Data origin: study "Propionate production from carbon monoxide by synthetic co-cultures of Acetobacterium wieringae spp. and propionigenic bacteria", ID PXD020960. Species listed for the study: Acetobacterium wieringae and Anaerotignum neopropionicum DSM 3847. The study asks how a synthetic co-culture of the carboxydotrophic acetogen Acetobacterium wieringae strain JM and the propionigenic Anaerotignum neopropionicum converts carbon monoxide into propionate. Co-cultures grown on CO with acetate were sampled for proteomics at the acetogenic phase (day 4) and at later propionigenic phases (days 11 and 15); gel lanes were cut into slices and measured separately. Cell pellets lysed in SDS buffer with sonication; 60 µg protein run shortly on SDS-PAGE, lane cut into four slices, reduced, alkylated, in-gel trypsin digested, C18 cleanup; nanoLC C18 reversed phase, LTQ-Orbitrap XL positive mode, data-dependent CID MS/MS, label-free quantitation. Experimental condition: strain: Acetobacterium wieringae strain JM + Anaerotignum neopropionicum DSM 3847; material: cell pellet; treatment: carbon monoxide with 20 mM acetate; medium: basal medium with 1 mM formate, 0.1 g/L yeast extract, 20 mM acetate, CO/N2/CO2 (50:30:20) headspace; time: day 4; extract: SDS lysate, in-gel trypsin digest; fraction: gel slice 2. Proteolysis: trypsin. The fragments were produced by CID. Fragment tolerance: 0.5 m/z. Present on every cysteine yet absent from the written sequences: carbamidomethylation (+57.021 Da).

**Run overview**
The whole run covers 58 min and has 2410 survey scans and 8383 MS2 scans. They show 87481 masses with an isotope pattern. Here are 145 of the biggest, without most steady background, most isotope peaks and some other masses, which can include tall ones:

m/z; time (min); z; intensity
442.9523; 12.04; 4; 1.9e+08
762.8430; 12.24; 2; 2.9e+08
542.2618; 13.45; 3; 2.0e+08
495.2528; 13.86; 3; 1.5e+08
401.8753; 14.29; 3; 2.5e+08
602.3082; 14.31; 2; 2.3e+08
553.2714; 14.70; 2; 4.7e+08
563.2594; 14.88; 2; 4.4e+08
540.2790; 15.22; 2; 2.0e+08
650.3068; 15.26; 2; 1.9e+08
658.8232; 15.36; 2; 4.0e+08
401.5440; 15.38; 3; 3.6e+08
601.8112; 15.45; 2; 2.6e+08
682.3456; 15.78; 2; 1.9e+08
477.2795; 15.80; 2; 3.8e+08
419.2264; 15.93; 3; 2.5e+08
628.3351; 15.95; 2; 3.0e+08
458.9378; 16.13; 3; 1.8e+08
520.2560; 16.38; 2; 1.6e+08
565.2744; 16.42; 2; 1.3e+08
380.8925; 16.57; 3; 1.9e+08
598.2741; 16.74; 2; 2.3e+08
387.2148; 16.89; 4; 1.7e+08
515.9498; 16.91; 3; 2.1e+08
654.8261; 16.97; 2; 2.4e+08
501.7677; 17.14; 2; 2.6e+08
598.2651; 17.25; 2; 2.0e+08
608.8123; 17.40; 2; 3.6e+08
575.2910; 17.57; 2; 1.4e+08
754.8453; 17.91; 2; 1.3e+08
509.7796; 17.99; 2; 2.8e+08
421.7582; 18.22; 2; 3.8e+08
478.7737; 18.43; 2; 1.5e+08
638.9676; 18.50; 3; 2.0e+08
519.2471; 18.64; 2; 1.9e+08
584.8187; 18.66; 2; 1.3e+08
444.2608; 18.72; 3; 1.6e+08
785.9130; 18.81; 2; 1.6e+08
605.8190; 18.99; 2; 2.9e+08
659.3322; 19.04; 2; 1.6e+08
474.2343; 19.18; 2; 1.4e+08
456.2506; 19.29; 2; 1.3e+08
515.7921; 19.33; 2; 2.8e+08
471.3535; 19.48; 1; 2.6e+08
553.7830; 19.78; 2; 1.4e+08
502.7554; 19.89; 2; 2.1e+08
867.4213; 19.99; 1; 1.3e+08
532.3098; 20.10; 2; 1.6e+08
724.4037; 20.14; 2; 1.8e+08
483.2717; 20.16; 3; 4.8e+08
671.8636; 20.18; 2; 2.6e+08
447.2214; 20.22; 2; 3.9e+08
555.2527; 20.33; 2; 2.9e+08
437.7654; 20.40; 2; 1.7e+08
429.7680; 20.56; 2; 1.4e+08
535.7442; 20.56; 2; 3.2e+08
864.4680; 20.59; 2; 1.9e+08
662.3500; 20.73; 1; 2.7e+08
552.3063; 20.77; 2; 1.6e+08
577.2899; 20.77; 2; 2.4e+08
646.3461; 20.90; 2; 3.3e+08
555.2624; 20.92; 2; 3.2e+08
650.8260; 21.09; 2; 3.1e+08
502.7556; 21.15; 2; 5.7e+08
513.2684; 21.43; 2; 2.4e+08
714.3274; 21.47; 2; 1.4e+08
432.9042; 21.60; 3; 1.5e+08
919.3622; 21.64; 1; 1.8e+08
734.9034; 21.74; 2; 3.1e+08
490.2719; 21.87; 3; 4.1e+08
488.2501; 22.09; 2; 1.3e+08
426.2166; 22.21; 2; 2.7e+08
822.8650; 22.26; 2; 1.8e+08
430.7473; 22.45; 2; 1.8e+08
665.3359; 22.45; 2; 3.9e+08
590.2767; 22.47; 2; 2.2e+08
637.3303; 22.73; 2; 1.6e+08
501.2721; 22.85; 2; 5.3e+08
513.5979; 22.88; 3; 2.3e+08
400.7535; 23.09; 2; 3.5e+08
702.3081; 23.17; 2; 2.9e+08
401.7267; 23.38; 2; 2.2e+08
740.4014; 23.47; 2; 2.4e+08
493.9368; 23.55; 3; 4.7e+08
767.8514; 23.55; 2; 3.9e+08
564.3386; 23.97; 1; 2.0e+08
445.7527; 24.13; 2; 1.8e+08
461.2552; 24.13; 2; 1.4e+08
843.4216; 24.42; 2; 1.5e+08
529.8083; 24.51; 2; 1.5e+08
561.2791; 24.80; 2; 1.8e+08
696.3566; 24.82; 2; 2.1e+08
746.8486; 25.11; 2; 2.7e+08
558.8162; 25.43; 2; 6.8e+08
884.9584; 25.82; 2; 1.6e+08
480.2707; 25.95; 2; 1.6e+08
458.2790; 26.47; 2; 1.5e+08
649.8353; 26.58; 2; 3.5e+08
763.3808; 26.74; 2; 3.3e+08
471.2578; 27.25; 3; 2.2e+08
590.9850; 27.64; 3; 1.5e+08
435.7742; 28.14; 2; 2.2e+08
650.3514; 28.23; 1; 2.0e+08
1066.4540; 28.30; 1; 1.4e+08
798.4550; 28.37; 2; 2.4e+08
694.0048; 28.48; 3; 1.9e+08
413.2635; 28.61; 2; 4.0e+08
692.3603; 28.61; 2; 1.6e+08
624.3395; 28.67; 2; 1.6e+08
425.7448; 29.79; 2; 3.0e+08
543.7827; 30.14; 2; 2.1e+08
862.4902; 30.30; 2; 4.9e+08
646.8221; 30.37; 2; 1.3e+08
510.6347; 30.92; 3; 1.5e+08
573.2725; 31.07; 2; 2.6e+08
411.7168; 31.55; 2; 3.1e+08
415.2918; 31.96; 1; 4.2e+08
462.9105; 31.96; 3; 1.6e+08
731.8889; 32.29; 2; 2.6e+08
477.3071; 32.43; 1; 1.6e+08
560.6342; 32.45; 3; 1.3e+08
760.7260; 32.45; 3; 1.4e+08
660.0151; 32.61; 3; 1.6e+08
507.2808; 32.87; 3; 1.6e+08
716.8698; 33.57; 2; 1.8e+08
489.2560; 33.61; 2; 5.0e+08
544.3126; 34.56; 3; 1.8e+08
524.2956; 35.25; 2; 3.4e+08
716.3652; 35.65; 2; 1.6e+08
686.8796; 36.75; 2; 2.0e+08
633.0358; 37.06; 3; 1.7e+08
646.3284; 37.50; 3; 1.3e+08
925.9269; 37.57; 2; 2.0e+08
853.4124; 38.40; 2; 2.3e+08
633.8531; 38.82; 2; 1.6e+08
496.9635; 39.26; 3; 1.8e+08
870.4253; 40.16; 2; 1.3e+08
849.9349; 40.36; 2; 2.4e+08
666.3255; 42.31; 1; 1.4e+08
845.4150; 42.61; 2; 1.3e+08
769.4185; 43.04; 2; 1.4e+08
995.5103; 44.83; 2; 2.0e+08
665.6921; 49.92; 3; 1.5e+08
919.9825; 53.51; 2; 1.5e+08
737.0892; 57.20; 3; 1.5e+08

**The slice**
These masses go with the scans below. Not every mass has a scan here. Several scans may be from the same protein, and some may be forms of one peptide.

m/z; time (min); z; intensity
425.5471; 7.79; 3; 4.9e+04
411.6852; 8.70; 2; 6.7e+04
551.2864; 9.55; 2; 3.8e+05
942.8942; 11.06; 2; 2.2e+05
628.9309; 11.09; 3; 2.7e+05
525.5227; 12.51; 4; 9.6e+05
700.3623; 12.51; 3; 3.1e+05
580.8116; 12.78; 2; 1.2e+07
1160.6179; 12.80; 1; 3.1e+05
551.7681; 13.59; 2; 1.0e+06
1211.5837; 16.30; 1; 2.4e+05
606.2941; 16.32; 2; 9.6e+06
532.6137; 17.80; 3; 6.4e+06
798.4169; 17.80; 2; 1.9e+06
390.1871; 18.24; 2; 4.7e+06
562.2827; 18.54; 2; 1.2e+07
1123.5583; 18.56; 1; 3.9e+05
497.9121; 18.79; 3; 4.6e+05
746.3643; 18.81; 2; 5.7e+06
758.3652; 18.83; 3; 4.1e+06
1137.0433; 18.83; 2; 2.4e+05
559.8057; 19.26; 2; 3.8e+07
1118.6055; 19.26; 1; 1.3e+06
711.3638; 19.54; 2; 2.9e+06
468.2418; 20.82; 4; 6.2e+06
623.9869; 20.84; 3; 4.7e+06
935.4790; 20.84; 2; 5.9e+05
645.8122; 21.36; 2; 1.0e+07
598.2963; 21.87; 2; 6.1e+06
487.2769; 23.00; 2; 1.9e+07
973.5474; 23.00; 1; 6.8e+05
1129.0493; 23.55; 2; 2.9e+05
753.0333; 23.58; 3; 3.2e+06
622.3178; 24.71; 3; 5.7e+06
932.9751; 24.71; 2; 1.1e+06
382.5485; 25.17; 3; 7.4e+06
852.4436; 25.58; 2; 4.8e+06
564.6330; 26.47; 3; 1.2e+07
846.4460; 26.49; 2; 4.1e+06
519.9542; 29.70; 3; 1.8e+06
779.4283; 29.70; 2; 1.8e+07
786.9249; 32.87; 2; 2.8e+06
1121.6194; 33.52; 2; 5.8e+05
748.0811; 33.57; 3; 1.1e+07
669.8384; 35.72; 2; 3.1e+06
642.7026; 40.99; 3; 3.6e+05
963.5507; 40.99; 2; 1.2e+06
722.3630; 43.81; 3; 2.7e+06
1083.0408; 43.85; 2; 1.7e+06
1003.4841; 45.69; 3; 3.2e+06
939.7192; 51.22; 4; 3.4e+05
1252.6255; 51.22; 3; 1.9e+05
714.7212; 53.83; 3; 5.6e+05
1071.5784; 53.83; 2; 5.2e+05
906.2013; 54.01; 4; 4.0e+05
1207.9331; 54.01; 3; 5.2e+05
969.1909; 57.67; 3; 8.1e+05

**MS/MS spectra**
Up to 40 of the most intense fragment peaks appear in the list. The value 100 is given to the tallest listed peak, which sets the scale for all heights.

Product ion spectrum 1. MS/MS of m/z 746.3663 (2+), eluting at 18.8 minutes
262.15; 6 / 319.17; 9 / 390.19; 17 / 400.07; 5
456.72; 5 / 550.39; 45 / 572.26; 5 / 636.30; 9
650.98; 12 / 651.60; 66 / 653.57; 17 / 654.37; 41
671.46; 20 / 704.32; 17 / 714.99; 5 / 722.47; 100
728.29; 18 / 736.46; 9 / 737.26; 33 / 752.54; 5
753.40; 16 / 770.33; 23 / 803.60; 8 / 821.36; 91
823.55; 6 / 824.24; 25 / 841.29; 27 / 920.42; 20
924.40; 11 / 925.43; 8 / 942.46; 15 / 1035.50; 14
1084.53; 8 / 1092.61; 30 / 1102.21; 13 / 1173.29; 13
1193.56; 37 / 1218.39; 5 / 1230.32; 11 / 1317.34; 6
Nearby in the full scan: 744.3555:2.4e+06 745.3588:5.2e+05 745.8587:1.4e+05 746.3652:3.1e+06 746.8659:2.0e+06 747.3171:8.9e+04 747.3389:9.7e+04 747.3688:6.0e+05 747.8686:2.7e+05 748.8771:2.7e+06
What it could be: {"ANITGDVVATCAGSR": "99%"}
Source protein: Endo-1,4-beta-xylanase A (xynA1_11, A0A136WAY2, Anaerotignum neopropionicum)
Identified fragments: 722.47 y7+, 821.36 y8+, 651.60 y6+, 550.39 y5+, 1193.56 y12+, 737.26 parent-H2O++, 1092.61 y11+, 841.29 b9+, 824.24 b9-NH3+, 770.33 b8+, 671.46 b7+, 920.42 y9+, 390.19 y4+, 704.32 y7-H2O+, 753.40 b8-NH3+, 942.46 b10+, 1035.50 y10+, 1173.29 b12+, 924.40 b10-H2O+, 1230.32 b13+, 319.17 y3+, 1084.53 b11-H2O+, 1317.34 b14+, 823.55 b9-H2O+, 262.15 y2+, 400.07 b4+, 572.26 b6+, 752.54 b8-H2O+

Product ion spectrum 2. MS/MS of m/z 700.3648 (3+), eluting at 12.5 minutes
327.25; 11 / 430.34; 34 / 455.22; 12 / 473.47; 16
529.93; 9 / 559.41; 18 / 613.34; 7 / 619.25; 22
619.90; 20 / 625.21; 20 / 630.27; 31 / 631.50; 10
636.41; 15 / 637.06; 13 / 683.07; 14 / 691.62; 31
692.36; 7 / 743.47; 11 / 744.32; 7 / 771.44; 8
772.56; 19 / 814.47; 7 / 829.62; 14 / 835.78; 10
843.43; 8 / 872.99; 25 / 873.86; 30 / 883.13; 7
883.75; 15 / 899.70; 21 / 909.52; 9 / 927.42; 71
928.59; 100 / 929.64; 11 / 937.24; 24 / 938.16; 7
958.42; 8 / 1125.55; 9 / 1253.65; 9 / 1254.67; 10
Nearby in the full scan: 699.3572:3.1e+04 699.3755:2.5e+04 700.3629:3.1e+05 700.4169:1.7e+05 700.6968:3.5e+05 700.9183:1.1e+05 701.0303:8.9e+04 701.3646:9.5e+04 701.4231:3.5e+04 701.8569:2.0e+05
What it could be: {"LIQSGDVKGDKDAAAAEPASR": "99%"}
Source protein: SPFH domain-containing protein (LNN31_00650, A0ABY6HHR6)
Identified fragments: 430.34 y4+, 630.27 y6+ or y13++, 872.99 y18++, 937.24 y19++, 619.90 b12-H2O++, 625.21 y19+++, 772.56 y8+, 559.41 y5+, 829.62 y17++, 743.47 y15++, 327.25 a3+, 835.78 b17++, 843.43 y9+, 958.42 y10+, 613.34 y6-NH3+

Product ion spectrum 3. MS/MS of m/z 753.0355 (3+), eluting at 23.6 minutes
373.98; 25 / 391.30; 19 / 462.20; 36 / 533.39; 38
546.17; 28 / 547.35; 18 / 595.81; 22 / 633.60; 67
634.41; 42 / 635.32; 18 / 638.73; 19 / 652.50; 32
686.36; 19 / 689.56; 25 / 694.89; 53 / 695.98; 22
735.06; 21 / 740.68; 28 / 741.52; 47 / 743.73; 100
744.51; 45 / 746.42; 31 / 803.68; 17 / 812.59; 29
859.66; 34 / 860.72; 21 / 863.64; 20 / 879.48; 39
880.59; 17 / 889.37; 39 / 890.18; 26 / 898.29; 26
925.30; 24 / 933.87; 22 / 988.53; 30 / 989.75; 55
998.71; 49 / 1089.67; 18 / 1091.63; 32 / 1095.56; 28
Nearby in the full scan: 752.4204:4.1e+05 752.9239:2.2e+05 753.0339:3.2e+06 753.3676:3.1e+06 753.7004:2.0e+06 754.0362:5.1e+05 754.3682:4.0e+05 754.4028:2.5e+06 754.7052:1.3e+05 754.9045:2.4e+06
What it could be: {"LEHTINNLGVASENMTAAESR": "99%"}
Source protein: Flagellin (hag, A0A136WFM5, Anaerotignum neopropionicum)
Identified fragments: 633.60 y12++, 989.75 b19-H2O++, 998.71 b19++, 634.41 y6+, 889.37 y17++, 879.48 y8+, 533.39 y5+, 462.20 y4+, 1091.63 b10+, 812.59 b15++, 546.17 b10++, 1095.56 y10+, 933.87 b18++, 391.30 y3+, 635.32 y6+ iso1, 880.59 y8+ iso1, 803.68 b15-H2O++

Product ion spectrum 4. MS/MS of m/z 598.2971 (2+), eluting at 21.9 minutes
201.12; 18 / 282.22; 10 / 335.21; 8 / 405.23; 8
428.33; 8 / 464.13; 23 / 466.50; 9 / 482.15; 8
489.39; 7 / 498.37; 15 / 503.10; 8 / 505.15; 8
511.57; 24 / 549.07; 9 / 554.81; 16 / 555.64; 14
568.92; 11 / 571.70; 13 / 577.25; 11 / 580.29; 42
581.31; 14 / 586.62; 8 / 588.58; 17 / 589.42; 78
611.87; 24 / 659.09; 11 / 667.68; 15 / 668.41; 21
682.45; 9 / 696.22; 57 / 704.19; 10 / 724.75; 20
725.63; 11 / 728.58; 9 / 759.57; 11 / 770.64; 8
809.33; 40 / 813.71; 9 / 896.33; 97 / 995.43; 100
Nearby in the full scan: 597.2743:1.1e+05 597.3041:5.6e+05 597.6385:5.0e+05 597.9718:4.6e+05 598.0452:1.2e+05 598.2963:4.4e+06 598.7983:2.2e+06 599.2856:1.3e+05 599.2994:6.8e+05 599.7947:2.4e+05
What it could be: {"VTVSIDDMSTK": "99%"}
Source protein: Flagellin (hag, A0A136WFM5, Anaerotignum neopropionicum)
Identified fragments: 995.43 y9+, 896.33 y8+, 589.42 parent-H2O++, 696.22 y6+, 809.33 y7+, 201.12 b2+, 498.37 y9++, 282.22 b3-H2O+ or y5-H2O++, 335.21 y3+, 482.15 b5-H2O+, 405.23 y7++, 489.39 y9-H2O++

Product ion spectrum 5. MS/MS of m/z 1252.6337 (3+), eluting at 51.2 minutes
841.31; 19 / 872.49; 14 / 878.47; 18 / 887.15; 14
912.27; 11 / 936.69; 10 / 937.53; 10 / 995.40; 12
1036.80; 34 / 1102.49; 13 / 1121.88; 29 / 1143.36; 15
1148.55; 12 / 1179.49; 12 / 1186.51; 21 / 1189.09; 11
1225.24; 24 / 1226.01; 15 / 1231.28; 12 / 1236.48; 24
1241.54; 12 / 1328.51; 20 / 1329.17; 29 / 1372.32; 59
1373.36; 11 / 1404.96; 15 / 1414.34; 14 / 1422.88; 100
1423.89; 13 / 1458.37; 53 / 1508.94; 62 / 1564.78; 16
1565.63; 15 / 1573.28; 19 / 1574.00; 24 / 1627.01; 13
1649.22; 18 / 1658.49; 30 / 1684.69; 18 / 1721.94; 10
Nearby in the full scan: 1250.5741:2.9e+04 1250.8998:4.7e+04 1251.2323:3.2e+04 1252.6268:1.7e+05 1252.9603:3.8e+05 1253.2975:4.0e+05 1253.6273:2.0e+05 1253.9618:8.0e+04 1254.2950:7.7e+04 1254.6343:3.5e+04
What it could be: {"AQIQGLETATSNANDGISLVQTAEGALTEVHSM[Oxidation]LNR": "90%"}
Source protein: Flagellin (hag, A0A136WFM5, Anaerotignum neopropionicum)
Identified fragments: 1422.88 y27++, 1508.94 y29++, 1372.32 y26++, 1458.37 y28++, 1036.80 y19++, 1658.49 y32++, 1121.88 y21++, 1236.48 y23++, 1186.51 y34+++ or a12+, 1328.51 y25++, 841.31 b8+, 1573.28 y30++, 1684.69 b17+, 872.49 y7+, 1102.49 y9+, 1179.49 y22++, 936.69 y17++

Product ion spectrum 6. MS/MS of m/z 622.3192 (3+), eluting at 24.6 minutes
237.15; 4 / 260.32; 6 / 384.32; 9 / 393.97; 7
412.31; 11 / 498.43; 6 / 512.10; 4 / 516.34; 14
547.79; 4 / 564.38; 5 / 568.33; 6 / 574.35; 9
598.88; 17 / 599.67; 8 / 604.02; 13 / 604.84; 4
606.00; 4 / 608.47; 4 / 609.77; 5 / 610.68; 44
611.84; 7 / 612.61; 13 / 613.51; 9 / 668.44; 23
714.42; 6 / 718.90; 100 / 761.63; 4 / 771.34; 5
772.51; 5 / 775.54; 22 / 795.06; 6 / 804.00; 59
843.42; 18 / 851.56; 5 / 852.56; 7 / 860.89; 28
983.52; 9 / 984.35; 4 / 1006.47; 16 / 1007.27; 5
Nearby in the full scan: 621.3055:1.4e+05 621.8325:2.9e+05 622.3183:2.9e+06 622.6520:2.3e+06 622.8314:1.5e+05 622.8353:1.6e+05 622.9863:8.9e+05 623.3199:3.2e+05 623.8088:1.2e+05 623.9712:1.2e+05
What it could be: {"SGNGLTLQVGDTADKFNK": "99%"}
Source protein: Flagellin (hag, A0A136WFM5, Anaerotignum neopropionicum)
Identified fragments: 718.90 y13++, 804.00 y15++, 860.89 y16++, 668.44 y12++, 775.54 y14++, 598.88 b13-H2O++, 412.31 y7++ or b5-NH3+, 574.35 y16+++, 498.43 y9++, 771.34 b8+, 547.79 y10++

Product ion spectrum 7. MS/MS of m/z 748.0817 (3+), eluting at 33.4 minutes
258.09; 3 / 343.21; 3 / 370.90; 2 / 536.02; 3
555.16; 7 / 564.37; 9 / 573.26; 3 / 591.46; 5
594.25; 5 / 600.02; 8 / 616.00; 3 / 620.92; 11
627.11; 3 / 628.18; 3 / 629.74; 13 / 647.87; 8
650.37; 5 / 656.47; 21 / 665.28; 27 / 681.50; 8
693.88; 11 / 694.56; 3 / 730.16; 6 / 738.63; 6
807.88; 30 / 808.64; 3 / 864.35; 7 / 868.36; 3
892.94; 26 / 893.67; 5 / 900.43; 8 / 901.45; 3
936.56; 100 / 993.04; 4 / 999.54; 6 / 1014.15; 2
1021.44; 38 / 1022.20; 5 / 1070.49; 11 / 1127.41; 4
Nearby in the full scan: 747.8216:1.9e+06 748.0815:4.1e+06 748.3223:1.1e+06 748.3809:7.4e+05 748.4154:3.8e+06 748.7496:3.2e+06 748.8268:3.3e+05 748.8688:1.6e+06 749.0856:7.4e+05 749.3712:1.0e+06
What it could be: {"SLGISGIDISTQPGASAAIDKIK": "99%"}
Source protein: Flagellin (hag, A0A136WFM5, Anaerotignum neopropionicum)
Identified fragments: 936.56 y19++, 1021.44 y21++, 807.88 y16++, 892.94 y18++, 656.47 y20-H2O+++, 1070.49 y11+, 693.88 y14++, 681.50 y21+++, 600.02 y12++, 864.35 y17++, 650.37 y13++, 993.04 y20++, 536.02 y11++, 258.09 b3+, 343.21 a4+, 628.18 b7+

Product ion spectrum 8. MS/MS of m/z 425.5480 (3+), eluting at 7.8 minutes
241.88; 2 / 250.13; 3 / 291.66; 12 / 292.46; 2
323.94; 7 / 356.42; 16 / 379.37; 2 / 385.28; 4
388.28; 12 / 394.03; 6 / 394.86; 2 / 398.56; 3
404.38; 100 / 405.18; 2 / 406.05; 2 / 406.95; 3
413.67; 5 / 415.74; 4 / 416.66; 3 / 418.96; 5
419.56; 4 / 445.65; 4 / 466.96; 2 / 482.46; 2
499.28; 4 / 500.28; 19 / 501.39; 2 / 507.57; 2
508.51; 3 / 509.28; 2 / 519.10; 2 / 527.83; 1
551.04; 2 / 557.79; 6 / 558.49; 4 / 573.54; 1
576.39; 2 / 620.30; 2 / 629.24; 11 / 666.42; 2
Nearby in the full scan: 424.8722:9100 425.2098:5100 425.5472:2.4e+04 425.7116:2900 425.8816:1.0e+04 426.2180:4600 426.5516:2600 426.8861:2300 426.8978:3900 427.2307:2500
What it could be: {"RIDDEM[Oxidation]PARR": "99%"}
Source protein: Type I-C CRISPR-associated protein Cas7/Csd2 (cas7c, A0A5D0WVF5)
Identified fragments: 500.28 b4+, 388.28 y6++, 291.66 y7-H2O+++, 629.24 b5+, 499.28 y4+, 501.39 b4+ iso1

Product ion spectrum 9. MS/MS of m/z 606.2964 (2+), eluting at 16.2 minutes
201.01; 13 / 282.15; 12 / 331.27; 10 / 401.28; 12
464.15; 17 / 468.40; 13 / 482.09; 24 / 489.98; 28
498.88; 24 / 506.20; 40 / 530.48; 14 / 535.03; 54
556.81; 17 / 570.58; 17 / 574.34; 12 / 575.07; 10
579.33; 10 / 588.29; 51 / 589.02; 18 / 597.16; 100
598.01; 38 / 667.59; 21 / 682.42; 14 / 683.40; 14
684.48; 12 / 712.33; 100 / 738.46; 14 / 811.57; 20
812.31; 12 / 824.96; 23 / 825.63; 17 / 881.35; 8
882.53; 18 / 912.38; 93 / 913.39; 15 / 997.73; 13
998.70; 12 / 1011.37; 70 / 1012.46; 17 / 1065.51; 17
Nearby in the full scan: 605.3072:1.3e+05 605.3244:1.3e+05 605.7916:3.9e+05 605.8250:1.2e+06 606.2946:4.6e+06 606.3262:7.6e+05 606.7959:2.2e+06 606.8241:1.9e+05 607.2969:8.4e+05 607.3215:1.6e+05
Compared with scan 4, this peptide measures about 16.00 Da heavier. Recurring here: that scan's b2+. Moved by the same mass, divided by the ion's charge: that scan's y6+ to 712.33, y8+ to 912.38, y9+ to 1011.37, y9++ to 506.20.
What it could be: {"VTVSIDDM[Oxidation]STK": "99%"}
Source protein: Flagellin (hag, A0A136WFM5, Anaerotignum neopropionicum)
Identified fragments: 712.33 y6+, 912.38 y8+, 1011.37 y9+, 506.20 y9++, 482.09 y4+, 1012.46 y9+ iso1, 464.15 y4-H2O+, 1065.51 b10+, 556.81 y10++, 913.39 y8+ iso1, 201.01 b2+, 282.15 b3-H2O+

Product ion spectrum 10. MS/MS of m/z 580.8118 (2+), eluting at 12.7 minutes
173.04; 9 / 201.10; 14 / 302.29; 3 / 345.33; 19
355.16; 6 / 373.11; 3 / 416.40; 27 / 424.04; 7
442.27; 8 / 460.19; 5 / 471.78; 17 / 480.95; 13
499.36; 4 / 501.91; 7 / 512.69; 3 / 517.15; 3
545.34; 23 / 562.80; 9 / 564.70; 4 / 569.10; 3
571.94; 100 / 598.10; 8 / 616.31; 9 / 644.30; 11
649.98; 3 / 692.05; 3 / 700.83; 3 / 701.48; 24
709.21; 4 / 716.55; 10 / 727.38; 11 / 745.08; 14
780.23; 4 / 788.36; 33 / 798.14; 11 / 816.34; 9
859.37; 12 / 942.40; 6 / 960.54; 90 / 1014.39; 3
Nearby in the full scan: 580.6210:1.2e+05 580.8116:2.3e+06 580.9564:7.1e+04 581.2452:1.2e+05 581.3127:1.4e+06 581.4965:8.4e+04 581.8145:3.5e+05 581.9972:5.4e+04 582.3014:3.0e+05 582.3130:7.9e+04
What it could be: {"TVTASGVEAPTK": "99%"}
Source protein: Endo-1,4-beta-xylanase A (xynA1_11, A0A136WAY2, Anaerotignum neopropionicum)
Identified fragments: 571.94 parent-H2O++, 960.54 y10+, 788.36 y8+, 416.40 y4+, 701.48 y7+, 545.34 y5+, 345.33 y3+, 471.78 y10-H2O++, 201.10 b2+, 480.95 y10++, 859.37 y9+, 644.30 y6+, 727.38 b8-H2O+, 616.31 b7+, 816.34 b9+, 173.04 a2+, 442.27 b5-H2O+, 598.10 b7-H2O+, 942.40 y10-H2O+, 355.16 b4-H2O+, 460.19 b5+, 499.36 b6-H2O+, 373.11 b4+, 1014.39 b11+, 302.29 b3+, 517.15 b6+

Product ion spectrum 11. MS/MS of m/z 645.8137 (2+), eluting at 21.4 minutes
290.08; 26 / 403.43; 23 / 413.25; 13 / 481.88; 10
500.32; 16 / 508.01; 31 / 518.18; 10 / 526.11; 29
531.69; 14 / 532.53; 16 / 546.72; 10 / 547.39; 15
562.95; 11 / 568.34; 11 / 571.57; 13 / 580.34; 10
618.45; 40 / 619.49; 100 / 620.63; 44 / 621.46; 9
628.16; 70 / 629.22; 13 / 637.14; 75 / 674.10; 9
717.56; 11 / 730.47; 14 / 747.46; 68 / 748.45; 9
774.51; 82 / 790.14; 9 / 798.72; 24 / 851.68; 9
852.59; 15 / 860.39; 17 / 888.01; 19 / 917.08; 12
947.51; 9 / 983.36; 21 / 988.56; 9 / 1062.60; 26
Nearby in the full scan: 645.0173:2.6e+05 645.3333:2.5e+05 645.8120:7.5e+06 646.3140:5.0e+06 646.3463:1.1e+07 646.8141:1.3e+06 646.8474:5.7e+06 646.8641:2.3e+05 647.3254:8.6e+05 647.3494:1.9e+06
What it could be: {"EVDSLQSEIDR": "99%"}
Source protein: Flagellin (hag, A0A136WFM5, Anaerotignum neopropionicum)
Identified fragments: 619.49 y5+, 637.14 parent-H2O++, 747.46 y6+, 620.63 y5+ iso1, 1062.60 y9+, 290.08 y2+, 403.43 y3+, 860.39 y7+, 532.53 y4+, 730.47 y6-NH3+, 413.25 b4-H2O+, 748.45 y6+ iso1, 947.51 y8+

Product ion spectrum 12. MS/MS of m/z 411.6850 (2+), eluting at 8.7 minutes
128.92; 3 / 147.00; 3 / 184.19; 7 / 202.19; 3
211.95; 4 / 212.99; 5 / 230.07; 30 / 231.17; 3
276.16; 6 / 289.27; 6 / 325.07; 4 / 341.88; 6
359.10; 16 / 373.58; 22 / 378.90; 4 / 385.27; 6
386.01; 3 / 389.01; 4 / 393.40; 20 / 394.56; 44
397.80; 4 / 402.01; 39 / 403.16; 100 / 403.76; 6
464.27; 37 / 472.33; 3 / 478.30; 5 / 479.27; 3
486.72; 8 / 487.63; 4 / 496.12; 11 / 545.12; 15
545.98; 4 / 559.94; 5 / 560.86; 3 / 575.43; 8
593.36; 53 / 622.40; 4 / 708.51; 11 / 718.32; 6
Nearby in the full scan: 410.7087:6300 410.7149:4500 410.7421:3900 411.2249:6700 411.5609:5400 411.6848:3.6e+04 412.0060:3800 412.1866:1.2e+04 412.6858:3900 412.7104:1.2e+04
What it could be: {"NDEPGYK": "98%"}
Source protein: Type I-C CRISPR-associated protein Cas7/Csd2 (cas7c, A0A5D0WVF5)
Identified fragments: 403.16 parent-H2O++, 593.36 y5+, 464.27 y4+, 230.07 b2+, 359.10 b3+, 708.51 y6+, 496.12 b5-NH3+, 212.99 b2-NH3+, 147.00 y1+, 202.19 a2+

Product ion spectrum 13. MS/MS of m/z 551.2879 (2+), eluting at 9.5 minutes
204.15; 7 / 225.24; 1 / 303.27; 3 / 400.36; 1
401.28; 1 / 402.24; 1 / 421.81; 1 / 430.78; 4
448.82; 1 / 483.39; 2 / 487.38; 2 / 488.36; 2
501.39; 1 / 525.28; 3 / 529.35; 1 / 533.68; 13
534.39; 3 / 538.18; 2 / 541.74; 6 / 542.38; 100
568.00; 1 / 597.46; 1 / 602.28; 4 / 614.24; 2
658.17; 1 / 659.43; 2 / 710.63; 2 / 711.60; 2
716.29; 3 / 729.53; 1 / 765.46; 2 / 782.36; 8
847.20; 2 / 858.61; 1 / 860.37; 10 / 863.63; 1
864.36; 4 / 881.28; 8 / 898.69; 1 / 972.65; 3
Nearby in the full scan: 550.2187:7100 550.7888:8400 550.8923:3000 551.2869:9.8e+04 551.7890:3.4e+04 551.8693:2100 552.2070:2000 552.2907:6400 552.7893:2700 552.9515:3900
What it could be: {"QLGSNNNAVGK": "99%"}
Source protein: Flagellin (hag, A0A136WFM5, Anaerotignum neopropionicum)
Identified fragments: 542.38 parent-H2O++, 860.37 y9+, 881.28 b9-NH3+, 782.36 b8-NH3+, 204.15 y2+, 430.78 y9++, 602.28 y6+, 303.27 y3+, 716.29 y7+, 487.38 y10++, 614.24 b6+

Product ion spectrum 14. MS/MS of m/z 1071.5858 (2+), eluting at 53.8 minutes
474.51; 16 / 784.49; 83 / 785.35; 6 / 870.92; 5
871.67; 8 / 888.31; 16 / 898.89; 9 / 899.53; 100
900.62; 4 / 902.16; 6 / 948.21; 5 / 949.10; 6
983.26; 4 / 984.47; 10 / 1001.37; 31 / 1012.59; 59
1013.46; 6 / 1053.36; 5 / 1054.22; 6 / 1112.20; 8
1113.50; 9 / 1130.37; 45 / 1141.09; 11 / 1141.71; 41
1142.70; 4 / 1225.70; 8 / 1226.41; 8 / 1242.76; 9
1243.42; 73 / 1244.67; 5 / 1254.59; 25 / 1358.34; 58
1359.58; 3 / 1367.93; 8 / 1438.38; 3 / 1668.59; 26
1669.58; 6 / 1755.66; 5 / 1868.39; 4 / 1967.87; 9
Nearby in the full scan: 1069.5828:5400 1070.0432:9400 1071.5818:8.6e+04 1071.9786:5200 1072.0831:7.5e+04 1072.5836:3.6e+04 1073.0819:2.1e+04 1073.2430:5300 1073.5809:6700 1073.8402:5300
What it could be: {"VNFVDEALLEIDPNVSIVR": "90%"}
Source protein: Ribosomal protein L11 methyltransferase (prmA, A0A1F2PEQ9)
Identified fragments: 899.53 y8+, 784.49 y7+ or y14++, 1243.42 b11+, 1012.59 y9+, 1358.34 b12+, 1130.37 b10+, 1141.71 y10+, 1001.37 b9+, 1668.59 b15+, 1254.59 y11+, 474.51 y4+, 888.31 b8+, 984.47 b9-NH3+, 1967.87 b18+, 1113.50 b10-NH3+, 1367.93 y12+, 1225.70 b11-H2O+, 1226.41 b11-NH3+, 1013.46 y9+ iso1, 1669.58 b15+ iso1, 1755.66 b16+, 1142.70 y10+ iso1, 983.26 b9-H2O+, 900.62 y8+ iso1

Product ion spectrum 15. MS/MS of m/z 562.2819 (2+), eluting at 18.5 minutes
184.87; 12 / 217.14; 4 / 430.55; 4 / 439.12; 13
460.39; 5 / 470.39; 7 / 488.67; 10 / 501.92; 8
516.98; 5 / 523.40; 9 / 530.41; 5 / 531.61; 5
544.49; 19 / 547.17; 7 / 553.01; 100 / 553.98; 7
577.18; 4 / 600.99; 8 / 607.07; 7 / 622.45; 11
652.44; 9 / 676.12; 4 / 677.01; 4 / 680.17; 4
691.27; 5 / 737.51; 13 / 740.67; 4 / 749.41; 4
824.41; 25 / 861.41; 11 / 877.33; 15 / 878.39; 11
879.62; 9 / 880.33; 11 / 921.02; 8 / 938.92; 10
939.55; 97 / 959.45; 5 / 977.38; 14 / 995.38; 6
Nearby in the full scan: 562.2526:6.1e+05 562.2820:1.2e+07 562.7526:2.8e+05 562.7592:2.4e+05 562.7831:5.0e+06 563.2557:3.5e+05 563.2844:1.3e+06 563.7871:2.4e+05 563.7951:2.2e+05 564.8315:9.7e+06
What it could be: {"ALDSDVNYVK": "90%"}
Source protein: Flagellin (hag, A0A136WFM5, Anaerotignum neopropionicum)
Identified fragments: 553.01 parent-H2O++, 939.55 y8+, 824.41 y7+, 977.38 b9+, 737.51 y6+, 184.87 b2+, 861.41 b8-NH3+, 622.45 y5+, 523.40 y4+, 470.39 y8++, 959.45 b9-H2O+

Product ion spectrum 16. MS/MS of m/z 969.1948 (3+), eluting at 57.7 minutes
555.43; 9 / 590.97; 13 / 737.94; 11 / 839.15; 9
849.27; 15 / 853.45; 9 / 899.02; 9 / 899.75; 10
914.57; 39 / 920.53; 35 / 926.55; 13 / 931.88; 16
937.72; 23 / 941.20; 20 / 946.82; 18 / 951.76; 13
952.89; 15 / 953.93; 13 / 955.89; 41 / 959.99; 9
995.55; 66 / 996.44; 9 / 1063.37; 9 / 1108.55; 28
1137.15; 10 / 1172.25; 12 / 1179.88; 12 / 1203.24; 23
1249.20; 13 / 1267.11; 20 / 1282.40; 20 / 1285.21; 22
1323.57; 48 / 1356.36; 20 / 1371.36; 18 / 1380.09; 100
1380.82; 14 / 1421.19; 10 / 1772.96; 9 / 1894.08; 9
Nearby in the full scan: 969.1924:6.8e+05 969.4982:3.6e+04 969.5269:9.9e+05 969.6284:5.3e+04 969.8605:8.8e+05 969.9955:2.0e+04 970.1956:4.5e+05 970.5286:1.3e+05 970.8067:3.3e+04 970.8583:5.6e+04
What it could be: {"NNILTQASQAMLAQANQLPQGVLQLLQ": "60%"}
Source protein: Flagellin (hag, A0A136WFM5, Anaerotignum neopropionicum), if the peptide is right
Identified fragments: 1380.09 b26++, 995.55 y9+, 1323.57 b25++, 955.89 b18++, 1108.55 y10+, 1203.24 b23++, 1356.36 b13+, 1267.11 b24++, 946.82 b18-H2O++, 1172.25 b11+, 899.75 b17++, 996.44 y9+ iso1

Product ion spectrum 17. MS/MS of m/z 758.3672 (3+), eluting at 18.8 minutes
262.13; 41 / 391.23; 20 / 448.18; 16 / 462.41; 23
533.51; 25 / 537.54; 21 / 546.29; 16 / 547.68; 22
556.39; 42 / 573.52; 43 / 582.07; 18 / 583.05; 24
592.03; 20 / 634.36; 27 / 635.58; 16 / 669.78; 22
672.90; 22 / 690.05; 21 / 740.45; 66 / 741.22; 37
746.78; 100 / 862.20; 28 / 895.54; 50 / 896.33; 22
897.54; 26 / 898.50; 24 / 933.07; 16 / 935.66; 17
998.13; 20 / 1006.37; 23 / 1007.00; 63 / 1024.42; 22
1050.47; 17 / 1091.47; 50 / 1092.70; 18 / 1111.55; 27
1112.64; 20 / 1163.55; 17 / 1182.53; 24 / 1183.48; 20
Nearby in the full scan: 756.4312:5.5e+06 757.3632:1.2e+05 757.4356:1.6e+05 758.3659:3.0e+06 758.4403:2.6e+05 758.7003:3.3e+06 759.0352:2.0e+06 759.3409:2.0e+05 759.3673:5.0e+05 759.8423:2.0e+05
Compared with scan 3, this peptide measures about 16.00 Da heavier. The peaks in common include scan 3's b10+, b10++, y3+, y4+, y5+ and y6+. Moved by the same mass: scan 3's y8+ to 895.54, y10+ to 1111.55.
What it could be: {"LEHTINNLGVASENM[Oxidation]TAAESR": "99%"}
Source protein: Flagellin (hag, A0A136WFM5, Anaerotignum neopropionicum)
Identified fragments: 746.78 b14++, 895.54 y8+, 1091.47 b10+, 556.39 y10++, 262.13 y2+, 862.20 b16-H2O++, 634.36 y6+, 1111.55 y10+, 533.51 y5+, 1182.53 y11+, 462.41 y4+, 1006.37 b19++ or y9-H2O+, 1024.42 y9+, 669.78 y13++, 537.54 b10-H2O++, 690.05 b13++, 391.23 y3+, 1183.48 y11+ iso1, 1112.64 y10+ iso1, 592.03 y11++, 582.07 b11++, 1050.47 b20++, 935.66 b8+, 546.29 b10++, 448.18 y8++, 933.07 b18-H2O++

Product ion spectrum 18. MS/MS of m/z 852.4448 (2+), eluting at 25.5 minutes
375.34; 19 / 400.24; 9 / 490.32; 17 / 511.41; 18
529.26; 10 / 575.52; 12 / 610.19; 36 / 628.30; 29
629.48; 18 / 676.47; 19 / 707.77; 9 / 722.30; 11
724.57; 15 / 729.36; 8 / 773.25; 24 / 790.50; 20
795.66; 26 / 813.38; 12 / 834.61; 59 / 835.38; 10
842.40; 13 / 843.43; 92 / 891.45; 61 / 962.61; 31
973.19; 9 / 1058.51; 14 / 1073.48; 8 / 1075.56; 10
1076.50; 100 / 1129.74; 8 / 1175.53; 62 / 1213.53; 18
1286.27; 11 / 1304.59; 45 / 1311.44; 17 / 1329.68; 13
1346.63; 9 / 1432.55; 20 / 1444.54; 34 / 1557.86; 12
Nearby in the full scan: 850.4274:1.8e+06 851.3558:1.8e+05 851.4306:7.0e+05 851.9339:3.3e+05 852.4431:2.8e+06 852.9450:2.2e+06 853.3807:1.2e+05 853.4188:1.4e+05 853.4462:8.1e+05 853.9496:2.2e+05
What it could be: {"TGIGAEVNATNTSIDLK": "99%"}
Source protein: Flagellin (hag, A0A136WFM5, Anaerotignum neopropionicum)
Identified fragments: 1076.50 y10+, 843.43 parent-H2O++, 1175.53 y11+, 891.45 y8+, 1304.59 y12+, 610.19 b7-H2O+, 1444.54 b15+, 962.61 y9+, 628.30 b7+, 773.25 y15++ or y7-NH3+, 1432.55 y14+, 790.50 y7+, 375.34 y3+, 676.47 y6+, 511.41 b6-H2O+, 1058.51 y10-H2O+, 1329.68 b14+, 813.38 b9+, 575.52 y5+, 1557.86 b16+, 529.26 b6+, 400.24 b5+, 1129.74 b12+

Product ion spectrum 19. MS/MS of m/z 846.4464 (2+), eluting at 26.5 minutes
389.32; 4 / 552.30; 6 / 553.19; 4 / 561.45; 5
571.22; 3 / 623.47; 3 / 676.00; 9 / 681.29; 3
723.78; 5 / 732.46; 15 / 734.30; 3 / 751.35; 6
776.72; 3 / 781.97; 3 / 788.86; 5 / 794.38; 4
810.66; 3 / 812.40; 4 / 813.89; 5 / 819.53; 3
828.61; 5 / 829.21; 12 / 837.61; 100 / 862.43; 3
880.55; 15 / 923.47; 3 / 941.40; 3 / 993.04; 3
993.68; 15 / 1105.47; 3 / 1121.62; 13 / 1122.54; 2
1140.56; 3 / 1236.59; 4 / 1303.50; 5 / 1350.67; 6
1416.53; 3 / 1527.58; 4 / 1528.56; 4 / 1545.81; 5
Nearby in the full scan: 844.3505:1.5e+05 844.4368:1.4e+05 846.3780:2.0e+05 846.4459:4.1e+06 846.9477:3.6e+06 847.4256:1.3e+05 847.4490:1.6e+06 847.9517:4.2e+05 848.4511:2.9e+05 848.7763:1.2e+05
What it could be: {"EVLNDKLEQAYLEK": "99%"}
Source protein: Type I-C CRISPR-associated protein Cas7/Csd2 (cas7c, A0A5D0WVF5)
Identified fragments: 837.61 parent-H2O++, 732.46 y12++, 993.68 y8+, 880.55 y7+, 1121.62 y9+, 676.00 y11++, 552.30 y4+, 1350.67 y11+, 751.35 y6+, 1303.50 b11+, 561.45 y9++, 1236.59 y10+, 389.32 y3+, 794.38 b7-H2O+, 812.40 b7+, 623.47 y5+, 923.47 b8-H2O+, 571.22 b5+, 781.97 y13++, 1140.56 b10+, 734.30 y6-NH3+, 941.40 b8+, 681.29 b6-H2O+, 862.43 y7-H2O+

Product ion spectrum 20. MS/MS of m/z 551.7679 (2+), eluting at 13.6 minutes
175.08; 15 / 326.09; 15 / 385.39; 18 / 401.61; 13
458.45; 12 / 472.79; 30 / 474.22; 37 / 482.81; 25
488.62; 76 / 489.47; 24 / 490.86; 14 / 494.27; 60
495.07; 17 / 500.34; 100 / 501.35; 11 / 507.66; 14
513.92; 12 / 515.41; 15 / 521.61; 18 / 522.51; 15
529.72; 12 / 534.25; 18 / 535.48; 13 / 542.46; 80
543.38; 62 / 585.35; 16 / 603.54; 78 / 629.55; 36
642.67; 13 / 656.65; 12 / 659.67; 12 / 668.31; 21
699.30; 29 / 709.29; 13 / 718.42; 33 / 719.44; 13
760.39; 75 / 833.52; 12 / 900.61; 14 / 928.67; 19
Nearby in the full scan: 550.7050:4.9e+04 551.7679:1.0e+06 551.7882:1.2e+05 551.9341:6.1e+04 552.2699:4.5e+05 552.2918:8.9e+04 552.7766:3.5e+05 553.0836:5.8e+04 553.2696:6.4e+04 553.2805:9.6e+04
What it could be: {"RIDDEMPAR": "99%"}
Source protein: Type I-C CRISPR-associated protein Cas7/Csd2 (cas7c, A0A5D0WVF5)
Identified fragments: 500.34 b4+, 542.46 parent-H2O++, 603.54 y5+, 760.39 b6+, 474.22 y4+, 629.55 b5+, 718.42 y6+, 385.39 b3+, 585.35 y5-H2O+, 175.08 y1+, 719.44 y6+ iso1, 833.52 y7+, 501.35 b4+ iso1

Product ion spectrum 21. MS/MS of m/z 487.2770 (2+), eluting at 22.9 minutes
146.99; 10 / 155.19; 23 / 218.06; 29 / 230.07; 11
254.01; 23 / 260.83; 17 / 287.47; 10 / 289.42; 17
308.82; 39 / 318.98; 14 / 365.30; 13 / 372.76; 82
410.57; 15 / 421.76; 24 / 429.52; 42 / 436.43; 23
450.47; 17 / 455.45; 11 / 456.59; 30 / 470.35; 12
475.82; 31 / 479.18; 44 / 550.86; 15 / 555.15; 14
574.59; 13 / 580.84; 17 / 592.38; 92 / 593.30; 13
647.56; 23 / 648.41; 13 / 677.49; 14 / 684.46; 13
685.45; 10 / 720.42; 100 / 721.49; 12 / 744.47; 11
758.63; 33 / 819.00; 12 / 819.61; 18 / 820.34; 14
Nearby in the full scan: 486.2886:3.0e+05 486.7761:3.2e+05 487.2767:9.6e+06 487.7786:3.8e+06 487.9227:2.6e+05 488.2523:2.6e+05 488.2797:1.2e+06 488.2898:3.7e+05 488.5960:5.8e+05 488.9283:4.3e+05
What it could be: {"GPVQINFAK": "99%"}
Source protein: Type I-C CRISPR-associated protein Cas7/Csd2 (cas7c, A0A5D0WVF5)
Identified fragments: 720.42 y6+, 592.38 y5+, 479.18 y4+, 218.06 y2+, 155.19 b2+, 254.01 b3+, 819.61 y7+, 410.57 y7++, 365.30 y3+, 593.30 y5+ iso1, 721.49 y6+ iso1, 146.99 y1+

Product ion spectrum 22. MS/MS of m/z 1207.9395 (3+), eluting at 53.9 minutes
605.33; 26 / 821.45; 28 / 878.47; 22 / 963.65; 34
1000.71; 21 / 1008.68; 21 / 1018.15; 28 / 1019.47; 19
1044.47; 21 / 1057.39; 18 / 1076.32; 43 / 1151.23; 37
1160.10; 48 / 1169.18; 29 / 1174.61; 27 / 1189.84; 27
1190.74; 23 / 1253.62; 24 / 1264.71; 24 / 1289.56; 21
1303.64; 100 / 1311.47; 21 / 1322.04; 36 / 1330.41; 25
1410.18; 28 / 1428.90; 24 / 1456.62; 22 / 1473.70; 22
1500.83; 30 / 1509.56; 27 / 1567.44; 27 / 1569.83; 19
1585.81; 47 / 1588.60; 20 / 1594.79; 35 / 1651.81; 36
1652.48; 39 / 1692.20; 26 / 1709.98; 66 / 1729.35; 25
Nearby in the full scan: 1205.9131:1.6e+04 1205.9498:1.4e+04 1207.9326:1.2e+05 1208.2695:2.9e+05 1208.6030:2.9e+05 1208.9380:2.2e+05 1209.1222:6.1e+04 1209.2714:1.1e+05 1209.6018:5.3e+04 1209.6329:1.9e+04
What it could be: {"EVDSLQSEIDRIAESTNFNGINLLDGSVGSTGVGK": "90%"}
Source protein: Flagellin (hag, A0A136WFM5, Anaerotignum neopropionicum)
Identified fragments: 1303.64 y14+, 1709.98 b33++, 1160.10 b21++, 1585.81 b14+, 1076.32 y12+, 1151.23 b21-H2O++, 963.65 y11+, 1018.15 b18++, 1189.84 y13+, 1509.56 b28++, 605.33 y7+, 1330.41 b24++, 1729.35 b34-H2O++, 1264.71 b23-H2O++, 1253.62 y25++, 1190.74 y13+ iso1, 1473.70 y16+, 1456.62 b13+, 1311.47 y26++, 1019.47 y21++, 1569.83 y17-H2O+

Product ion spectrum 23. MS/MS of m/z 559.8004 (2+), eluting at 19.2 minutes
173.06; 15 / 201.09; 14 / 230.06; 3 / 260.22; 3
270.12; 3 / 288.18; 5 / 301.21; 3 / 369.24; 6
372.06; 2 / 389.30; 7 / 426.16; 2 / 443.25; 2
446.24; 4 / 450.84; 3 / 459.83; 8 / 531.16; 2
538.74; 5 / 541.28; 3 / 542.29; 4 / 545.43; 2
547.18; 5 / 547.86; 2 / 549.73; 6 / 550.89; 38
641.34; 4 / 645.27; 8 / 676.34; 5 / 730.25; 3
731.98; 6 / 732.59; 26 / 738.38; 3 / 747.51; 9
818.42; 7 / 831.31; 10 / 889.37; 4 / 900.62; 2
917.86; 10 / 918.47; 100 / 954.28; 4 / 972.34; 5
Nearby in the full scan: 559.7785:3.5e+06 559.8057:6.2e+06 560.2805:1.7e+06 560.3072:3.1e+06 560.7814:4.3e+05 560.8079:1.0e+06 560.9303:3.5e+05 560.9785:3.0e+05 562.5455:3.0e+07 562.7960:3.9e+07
What it could be: {"SISVSNAAELK": "90%"}
Source protein: Endo-1,4-beta-xylanase A (xynA1_11, A0A136WAY2, Anaerotignum neopropionicum)
Identified fragments: 918.47 y9+, 550.89 parent-H2O++, 732.59 y7+, 173.06 a2+, 201.09 b2+, 831.31 y8+, 645.27 y6+, 459.83 y9++, 389.30 y3+, 369.24 b4-H2O+, 288.18 b3+, 972.34 b10+, 641.34 b7-H2O+, 446.24 a5+, 730.25 b8+, 270.12 b3-H2O+, 443.25 y4-NH3+, 531.16 y5+, 372.06 y3-NH3+

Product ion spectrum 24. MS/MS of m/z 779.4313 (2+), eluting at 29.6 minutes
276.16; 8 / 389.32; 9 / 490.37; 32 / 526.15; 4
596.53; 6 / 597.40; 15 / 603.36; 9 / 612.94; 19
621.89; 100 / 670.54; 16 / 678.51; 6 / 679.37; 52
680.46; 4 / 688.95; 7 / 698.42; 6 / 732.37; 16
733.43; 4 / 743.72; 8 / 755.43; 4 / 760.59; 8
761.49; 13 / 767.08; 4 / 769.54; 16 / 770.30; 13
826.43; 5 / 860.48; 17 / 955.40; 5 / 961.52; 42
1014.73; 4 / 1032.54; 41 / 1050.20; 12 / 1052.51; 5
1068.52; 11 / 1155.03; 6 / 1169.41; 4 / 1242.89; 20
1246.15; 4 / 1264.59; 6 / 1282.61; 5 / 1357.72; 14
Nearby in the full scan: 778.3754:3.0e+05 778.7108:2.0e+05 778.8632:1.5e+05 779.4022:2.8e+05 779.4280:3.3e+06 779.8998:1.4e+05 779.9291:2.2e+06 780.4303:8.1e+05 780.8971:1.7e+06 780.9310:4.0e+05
What it could be: {"SIDPIATQEITITR": "99%"}
Source protein: Type I-C CRISPR-associated protein Cas7/Csd2 (cas7c, A0A5D0WVF5)
Identified fragments: 621.89 y11++, 679.37 y12++, 961.52 y8+, 1032.54 y9+, 490.37 y4+, 1242.89 y11+, 612.94 y11-H2O++, 860.48 y7+, 732.37 y6+, 670.54 y12-H2O++, 597.40 b6+, 1357.72 y12+, 1068.52 b10+, 389.32 y3+, 603.36 y5+, 276.16 y2+, 698.42 b7+, 1264.59 b12-H2O+, 955.40 b9+, 1282.61 b12+, 826.43 b8+, 733.43 y6+ iso1, 526.15 b5+

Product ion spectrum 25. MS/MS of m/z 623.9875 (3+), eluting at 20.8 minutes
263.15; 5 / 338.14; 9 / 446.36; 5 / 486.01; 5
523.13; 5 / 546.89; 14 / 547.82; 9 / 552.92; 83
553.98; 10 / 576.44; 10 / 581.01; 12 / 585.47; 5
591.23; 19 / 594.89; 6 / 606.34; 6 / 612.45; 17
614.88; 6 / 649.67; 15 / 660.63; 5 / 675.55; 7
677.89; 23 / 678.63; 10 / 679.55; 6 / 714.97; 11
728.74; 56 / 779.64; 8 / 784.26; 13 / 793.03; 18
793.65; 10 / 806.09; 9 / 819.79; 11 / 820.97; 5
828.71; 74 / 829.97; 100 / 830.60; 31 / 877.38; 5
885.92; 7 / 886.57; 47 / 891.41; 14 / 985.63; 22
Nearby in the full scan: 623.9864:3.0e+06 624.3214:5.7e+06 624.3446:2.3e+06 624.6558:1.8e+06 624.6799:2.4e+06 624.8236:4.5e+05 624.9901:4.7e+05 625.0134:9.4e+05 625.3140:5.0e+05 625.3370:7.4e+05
What it could be: {"VDAETGHGLVTDVCLKR": "99%"}
Source protein: Type I-C CRISPR-associated protein Cas7/Csd2 (cas7c, A0A5D0WVF5)
Identified fragments: 828.71 y15++, 728.74 y13++, 677.89 y12++, 591.23 y16+++, 793.03 y14++, 649.67 y11++, 891.41 y7+, 784.26 b15++ or y14-H2O++, 581.01 y10++, 576.44 y4+, 338.14 y5++, 885.92 y16++, 675.55 y5+, 486.01 y13+++

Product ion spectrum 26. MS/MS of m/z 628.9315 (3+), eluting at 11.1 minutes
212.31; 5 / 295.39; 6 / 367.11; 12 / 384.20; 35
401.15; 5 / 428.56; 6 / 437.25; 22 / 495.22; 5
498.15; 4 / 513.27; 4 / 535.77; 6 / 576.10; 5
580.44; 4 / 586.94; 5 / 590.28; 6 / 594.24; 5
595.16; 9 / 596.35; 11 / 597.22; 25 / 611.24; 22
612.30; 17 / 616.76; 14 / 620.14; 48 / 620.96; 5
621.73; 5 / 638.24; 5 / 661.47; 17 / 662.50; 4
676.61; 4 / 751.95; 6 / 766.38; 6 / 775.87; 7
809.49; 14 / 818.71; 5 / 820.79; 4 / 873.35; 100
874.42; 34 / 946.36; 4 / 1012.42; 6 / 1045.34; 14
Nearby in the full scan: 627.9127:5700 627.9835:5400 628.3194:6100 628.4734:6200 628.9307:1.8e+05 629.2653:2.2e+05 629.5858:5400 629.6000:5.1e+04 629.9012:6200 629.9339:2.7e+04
What it could be: {"DVENGNPNGDPDAGNM[Oxidation]PR": "90%"}
Source protein: Type I-C CRISPR-associated protein Cas7/Csd2 (cas7c, A0A5D0WVF5)
Identified fragments: 873.35 y8+, 620.14 y12-H2O++ or y12-NH3++, 874.42 y8+ iso1, 437.25 y8++, 611.24 b6-H2O+, 661.47 y6+, 1045.34 y10+, 1012.42 b10+, 590.28 y5+, 401.15 y3-H2O+, 662.50 y6+ iso1, 580.44 y11++

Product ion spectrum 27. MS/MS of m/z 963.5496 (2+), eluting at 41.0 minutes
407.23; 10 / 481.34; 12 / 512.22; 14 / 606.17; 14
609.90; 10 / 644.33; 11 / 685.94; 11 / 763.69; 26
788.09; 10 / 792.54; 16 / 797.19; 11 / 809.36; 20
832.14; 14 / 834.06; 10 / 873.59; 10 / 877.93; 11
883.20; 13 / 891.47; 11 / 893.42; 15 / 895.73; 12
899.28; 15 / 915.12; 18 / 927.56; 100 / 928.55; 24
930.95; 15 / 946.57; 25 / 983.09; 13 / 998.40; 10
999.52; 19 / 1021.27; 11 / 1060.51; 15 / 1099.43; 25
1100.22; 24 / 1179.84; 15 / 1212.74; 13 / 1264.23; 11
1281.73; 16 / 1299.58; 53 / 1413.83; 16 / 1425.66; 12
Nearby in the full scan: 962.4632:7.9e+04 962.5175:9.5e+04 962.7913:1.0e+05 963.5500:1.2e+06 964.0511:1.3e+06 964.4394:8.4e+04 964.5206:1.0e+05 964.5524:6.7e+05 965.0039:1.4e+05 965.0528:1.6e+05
What it could be: {"NIDGNLSITAPSVTAIVLK": "90%"}
Source protein: Endo-1,4-beta-xylanase A (xynA1_11, A0A136WAY2, Anaerotignum neopropionicum)
Identified fragments: 927.56 y9+, 1299.58 y13+, 1099.43 y11+, 809.36 b8-H2O+, 999.52 b10+, 792.54 y16++, 1281.73 y13-H2O+, 1212.74 y12+, 644.33 y6+, 998.40 y10+

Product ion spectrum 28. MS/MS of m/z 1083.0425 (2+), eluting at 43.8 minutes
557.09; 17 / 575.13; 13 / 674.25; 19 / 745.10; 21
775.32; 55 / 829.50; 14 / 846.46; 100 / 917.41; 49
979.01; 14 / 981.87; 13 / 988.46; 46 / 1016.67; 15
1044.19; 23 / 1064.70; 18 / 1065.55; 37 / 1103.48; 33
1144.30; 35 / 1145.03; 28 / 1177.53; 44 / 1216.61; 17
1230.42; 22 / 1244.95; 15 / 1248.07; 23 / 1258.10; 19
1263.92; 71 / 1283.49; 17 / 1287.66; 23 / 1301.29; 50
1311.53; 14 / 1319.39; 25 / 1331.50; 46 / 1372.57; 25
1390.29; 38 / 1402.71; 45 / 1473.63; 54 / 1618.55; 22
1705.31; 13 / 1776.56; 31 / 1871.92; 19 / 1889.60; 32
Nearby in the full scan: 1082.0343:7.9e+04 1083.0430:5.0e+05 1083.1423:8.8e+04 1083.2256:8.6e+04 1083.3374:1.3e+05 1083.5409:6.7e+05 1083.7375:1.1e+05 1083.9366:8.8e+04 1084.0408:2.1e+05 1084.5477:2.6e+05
What it could be: {"SVSFTAVAADLDAAANNSALEK": "99%"}
Source protein: Flagellin (hag, A0A136WFM5, Anaerotignum neopropionicum)
Identified fragments: 846.46 y8+, 775.32 y7+, 1473.63 y15+, 917.41 y9+, 988.46 y10+, 1331.50 y13+, 1402.71 y14+, 1177.53 b12+, 1103.48 y11+, 1889.60 b20+, 1776.56 b19+, 1319.39 b14+, 1372.57 b15-H2O+, 1618.55 b17+, 1230.42 b13-H2O+, 745.10 b8-H2O+, 1871.92 b20-H2O+, 674.25 b7-H2O+, 1216.61 y12+, 575.13 b6-H2O+

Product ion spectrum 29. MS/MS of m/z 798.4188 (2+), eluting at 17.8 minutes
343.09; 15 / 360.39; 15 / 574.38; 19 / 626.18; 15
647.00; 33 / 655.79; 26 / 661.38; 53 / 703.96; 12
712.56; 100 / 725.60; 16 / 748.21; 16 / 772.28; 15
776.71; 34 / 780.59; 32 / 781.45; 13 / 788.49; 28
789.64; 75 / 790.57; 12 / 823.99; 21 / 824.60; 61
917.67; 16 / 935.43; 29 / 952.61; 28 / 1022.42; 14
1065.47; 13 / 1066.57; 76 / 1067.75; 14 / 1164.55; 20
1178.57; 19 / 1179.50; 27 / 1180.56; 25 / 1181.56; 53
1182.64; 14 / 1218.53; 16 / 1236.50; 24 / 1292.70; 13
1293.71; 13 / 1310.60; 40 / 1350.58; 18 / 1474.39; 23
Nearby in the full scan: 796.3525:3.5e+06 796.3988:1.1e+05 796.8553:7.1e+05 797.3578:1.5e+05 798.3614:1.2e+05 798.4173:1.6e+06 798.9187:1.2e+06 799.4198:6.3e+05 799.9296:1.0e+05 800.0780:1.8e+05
What it could be: {"TAIEDNKYSTINVK": "99%"}
Source protein: Endo-1,4-beta-xylanase A (xynA1_11, A0A136WAY2, Anaerotignum neopropionicum)
Identified fragments: 712.56 y12++, 1066.57 y9+, 789.64 parent-H2O++, 824.60 y7+, 661.38 y6+, 1181.56 y10+, 1310.60 y11+, 647.00 y11-H2O++, 935.43 b8+, 952.61 y8+, 655.79 y11++, 1236.50 b11+, 1164.55 y10-NH3+, 574.38 y5+, 1350.58 b12+, 725.60 b13++, 1218.53 b11-H2O+, 748.21 y13++, 626.18 b6-H2O+, 343.09 y3-NH3+, 772.28 b7+, 360.39 y3+, 1067.75 y9+ iso1, 1022.42 b9+, 1182.64 y10+ iso1, 1293.71 y11-NH3+, 1292.70 y11-H2O+

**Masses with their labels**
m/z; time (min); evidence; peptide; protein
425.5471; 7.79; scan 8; RIDDEM[Oxidation]PARR; cas7c
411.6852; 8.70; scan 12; NDEPGYK; cas7c
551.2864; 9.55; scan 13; QLGSNNNAVGK; hag
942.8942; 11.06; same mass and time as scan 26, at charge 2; DVENGNPNGDPDAGNM[Oxidation]PR; cas7c
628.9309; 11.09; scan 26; DVENGNPNGDPDAGNM[Oxidation]PR; cas7c
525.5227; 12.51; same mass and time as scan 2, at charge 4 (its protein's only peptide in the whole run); LIQSGDVKGDKDAAAAEPASR; SPFH domain-containing protein (A0ABY6HHR6) (rests on one peptide)
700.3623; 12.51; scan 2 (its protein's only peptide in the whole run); LIQSGDVKGDKDAAAAEPASR; SPFH domain-containing protein (A0ABY6HHR6) (rests on one peptide)
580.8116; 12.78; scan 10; TVTASGVEAPTK; Endo-1,4-beta-xylanase A (A0A136WAY2)
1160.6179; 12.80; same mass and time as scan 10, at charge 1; TVTASGVEAPTK; Endo-1,4-beta-xylanase A (A0A136WAY2)
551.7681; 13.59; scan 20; RIDDEMPAR; cas7c
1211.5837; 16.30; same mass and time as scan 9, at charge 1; VTVSIDDM[Oxidation]STK; hag
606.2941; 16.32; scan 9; VTVSIDDM[Oxidation]STK; hag
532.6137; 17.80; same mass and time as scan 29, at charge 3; TAIEDNKYSTINVK; Endo-1,4-beta-xylanase A (A0A136WAY2)
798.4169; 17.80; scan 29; TAIEDNKYSTINVK; Endo-1,4-beta-xylanase A (A0A136WAY2)
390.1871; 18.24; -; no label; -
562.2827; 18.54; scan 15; ALDSDVNYVK; hag
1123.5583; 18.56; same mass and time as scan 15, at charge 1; ALDSDVNYVK; hag
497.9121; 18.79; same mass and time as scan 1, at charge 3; ANITGDVVATCAGSR; Endo-1,4-beta-xylanase A (A0A136WAY2)
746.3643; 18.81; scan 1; ANITGDVVATCAGSR; Endo-1,4-beta-xylanase A (A0A136WAY2)
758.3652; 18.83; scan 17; LEHTINNLGVASENM[Oxidation]TAAESR; hag
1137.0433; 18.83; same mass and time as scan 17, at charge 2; LEHTINNLGVASENM[Oxidation]TAAESR; hag
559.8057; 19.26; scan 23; SISVSNAAELK; Endo-1,4-beta-xylanase A (A0A136WAY2)
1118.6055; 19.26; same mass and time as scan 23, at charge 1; SISVSNAAELK; Endo-1,4-beta-xylanase A (A0A136WAY2)
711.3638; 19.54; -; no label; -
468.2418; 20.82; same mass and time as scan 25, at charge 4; VDAETGHGLVTDVCLKR; cas7c
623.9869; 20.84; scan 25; VDAETGHGLVTDVCLKR; cas7c
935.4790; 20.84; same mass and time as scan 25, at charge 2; VDAETGHGLVTDVCLKR; cas7c
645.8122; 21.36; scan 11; EVDSLQSEIDR; hag
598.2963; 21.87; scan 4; VTVSIDDMSTK; hag
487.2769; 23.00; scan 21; GPVQINFAK; cas7c
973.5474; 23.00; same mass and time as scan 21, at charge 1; GPVQINFAK; cas7c
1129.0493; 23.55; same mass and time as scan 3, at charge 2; LEHTINNLGVASENMTAAESR; hag
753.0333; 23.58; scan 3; LEHTINNLGVASENMTAAESR; hag
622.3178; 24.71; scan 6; SGNGLTLQVGDTADKFNK; hag
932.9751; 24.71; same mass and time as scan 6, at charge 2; SGNGLTLQVGDTADKFNK; hag
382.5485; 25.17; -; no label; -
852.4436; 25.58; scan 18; TGIGAEVNATNTSIDLK; hag
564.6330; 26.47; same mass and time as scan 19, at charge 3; EVLNDKLEQAYLEK; cas7c
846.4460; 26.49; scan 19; EVLNDKLEQAYLEK; cas7c
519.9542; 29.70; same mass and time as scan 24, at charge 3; SIDPIATQEITITR; cas7c
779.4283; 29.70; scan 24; SIDPIATQEITITR; cas7c
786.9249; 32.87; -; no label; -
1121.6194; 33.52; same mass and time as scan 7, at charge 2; SLGISGIDISTQPGASAAIDKIK; hag
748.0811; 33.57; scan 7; SLGISGIDISTQPGASAAIDKIK; hag
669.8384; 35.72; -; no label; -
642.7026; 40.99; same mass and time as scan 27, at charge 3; NIDGNLSITAPSVTAIVLK; Endo-1,4-beta-xylanase A (A0A136WAY2)
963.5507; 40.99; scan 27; NIDGNLSITAPSVTAIVLK; Endo-1,4-beta-xylanase A (A0A136WAY2)
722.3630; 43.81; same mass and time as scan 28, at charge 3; SVSFTAVAADLDAAANNSALEK; hag
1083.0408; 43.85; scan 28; SVSFTAVAADLDAAANNSALEK; hag
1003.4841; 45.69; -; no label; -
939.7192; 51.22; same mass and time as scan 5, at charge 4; AQIQGLETATSNANDGISLVQTAEGALTEVHSM[Oxidation]LNR; hag
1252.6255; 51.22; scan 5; AQIQGLETATSNANDGISLVQTAEGALTEVHSM[Oxidation]LNR; hag
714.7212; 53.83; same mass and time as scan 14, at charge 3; VNFVDEALLEIDPNVSIVR; prmA
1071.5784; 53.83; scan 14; VNFVDEALLEIDPNVSIVR; prmA
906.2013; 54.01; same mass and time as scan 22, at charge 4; EVDSLQSEIDRIAESTNFNGINLLDGSVGSTGVGK; hag
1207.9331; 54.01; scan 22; EVDSLQSEIDRIAESTNFNGINLLDGSVGSTGVGK; hag
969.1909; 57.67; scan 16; NNILTQASQAMLAQANQLPQGVLQLLQ (uncertain); hag, if the peptide is right

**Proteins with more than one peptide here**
- Scans 1, 10, 23, 27 and 29: 5 peptides of Endo-1,4-beta-xylanase A (xynA1_11, A0A136WAY2, Anaerotignum neopropionicum). These scans cover residues 406-417, 439-478 and 488-506 of its 1477 residues.
- Scans 3, 4, 5, 6, 7, 9, 11, 13, 15, 17, 18, 22 and 28: 11 peptides of Flagellin (hag, A0A136WFM5, Anaerotignum neopropionicum). These scans cover residues 15-25, 54-89, 114-148, 208-229, 334-343, 366-382, 390-441 and 461-481 of its 523 residues. Scan 16 may belong here too.
- Scans 8, 12, 19, 20, 21, 24, 25 and 26: 8 peptides of Type I-C CRISPR-associated protein Cas7/Csd2 (cas7c, A0A5D0WVF5). These scans cover residues 22-56, 67-73, 78-91, 140-162 and 262-271 of its 294 residues.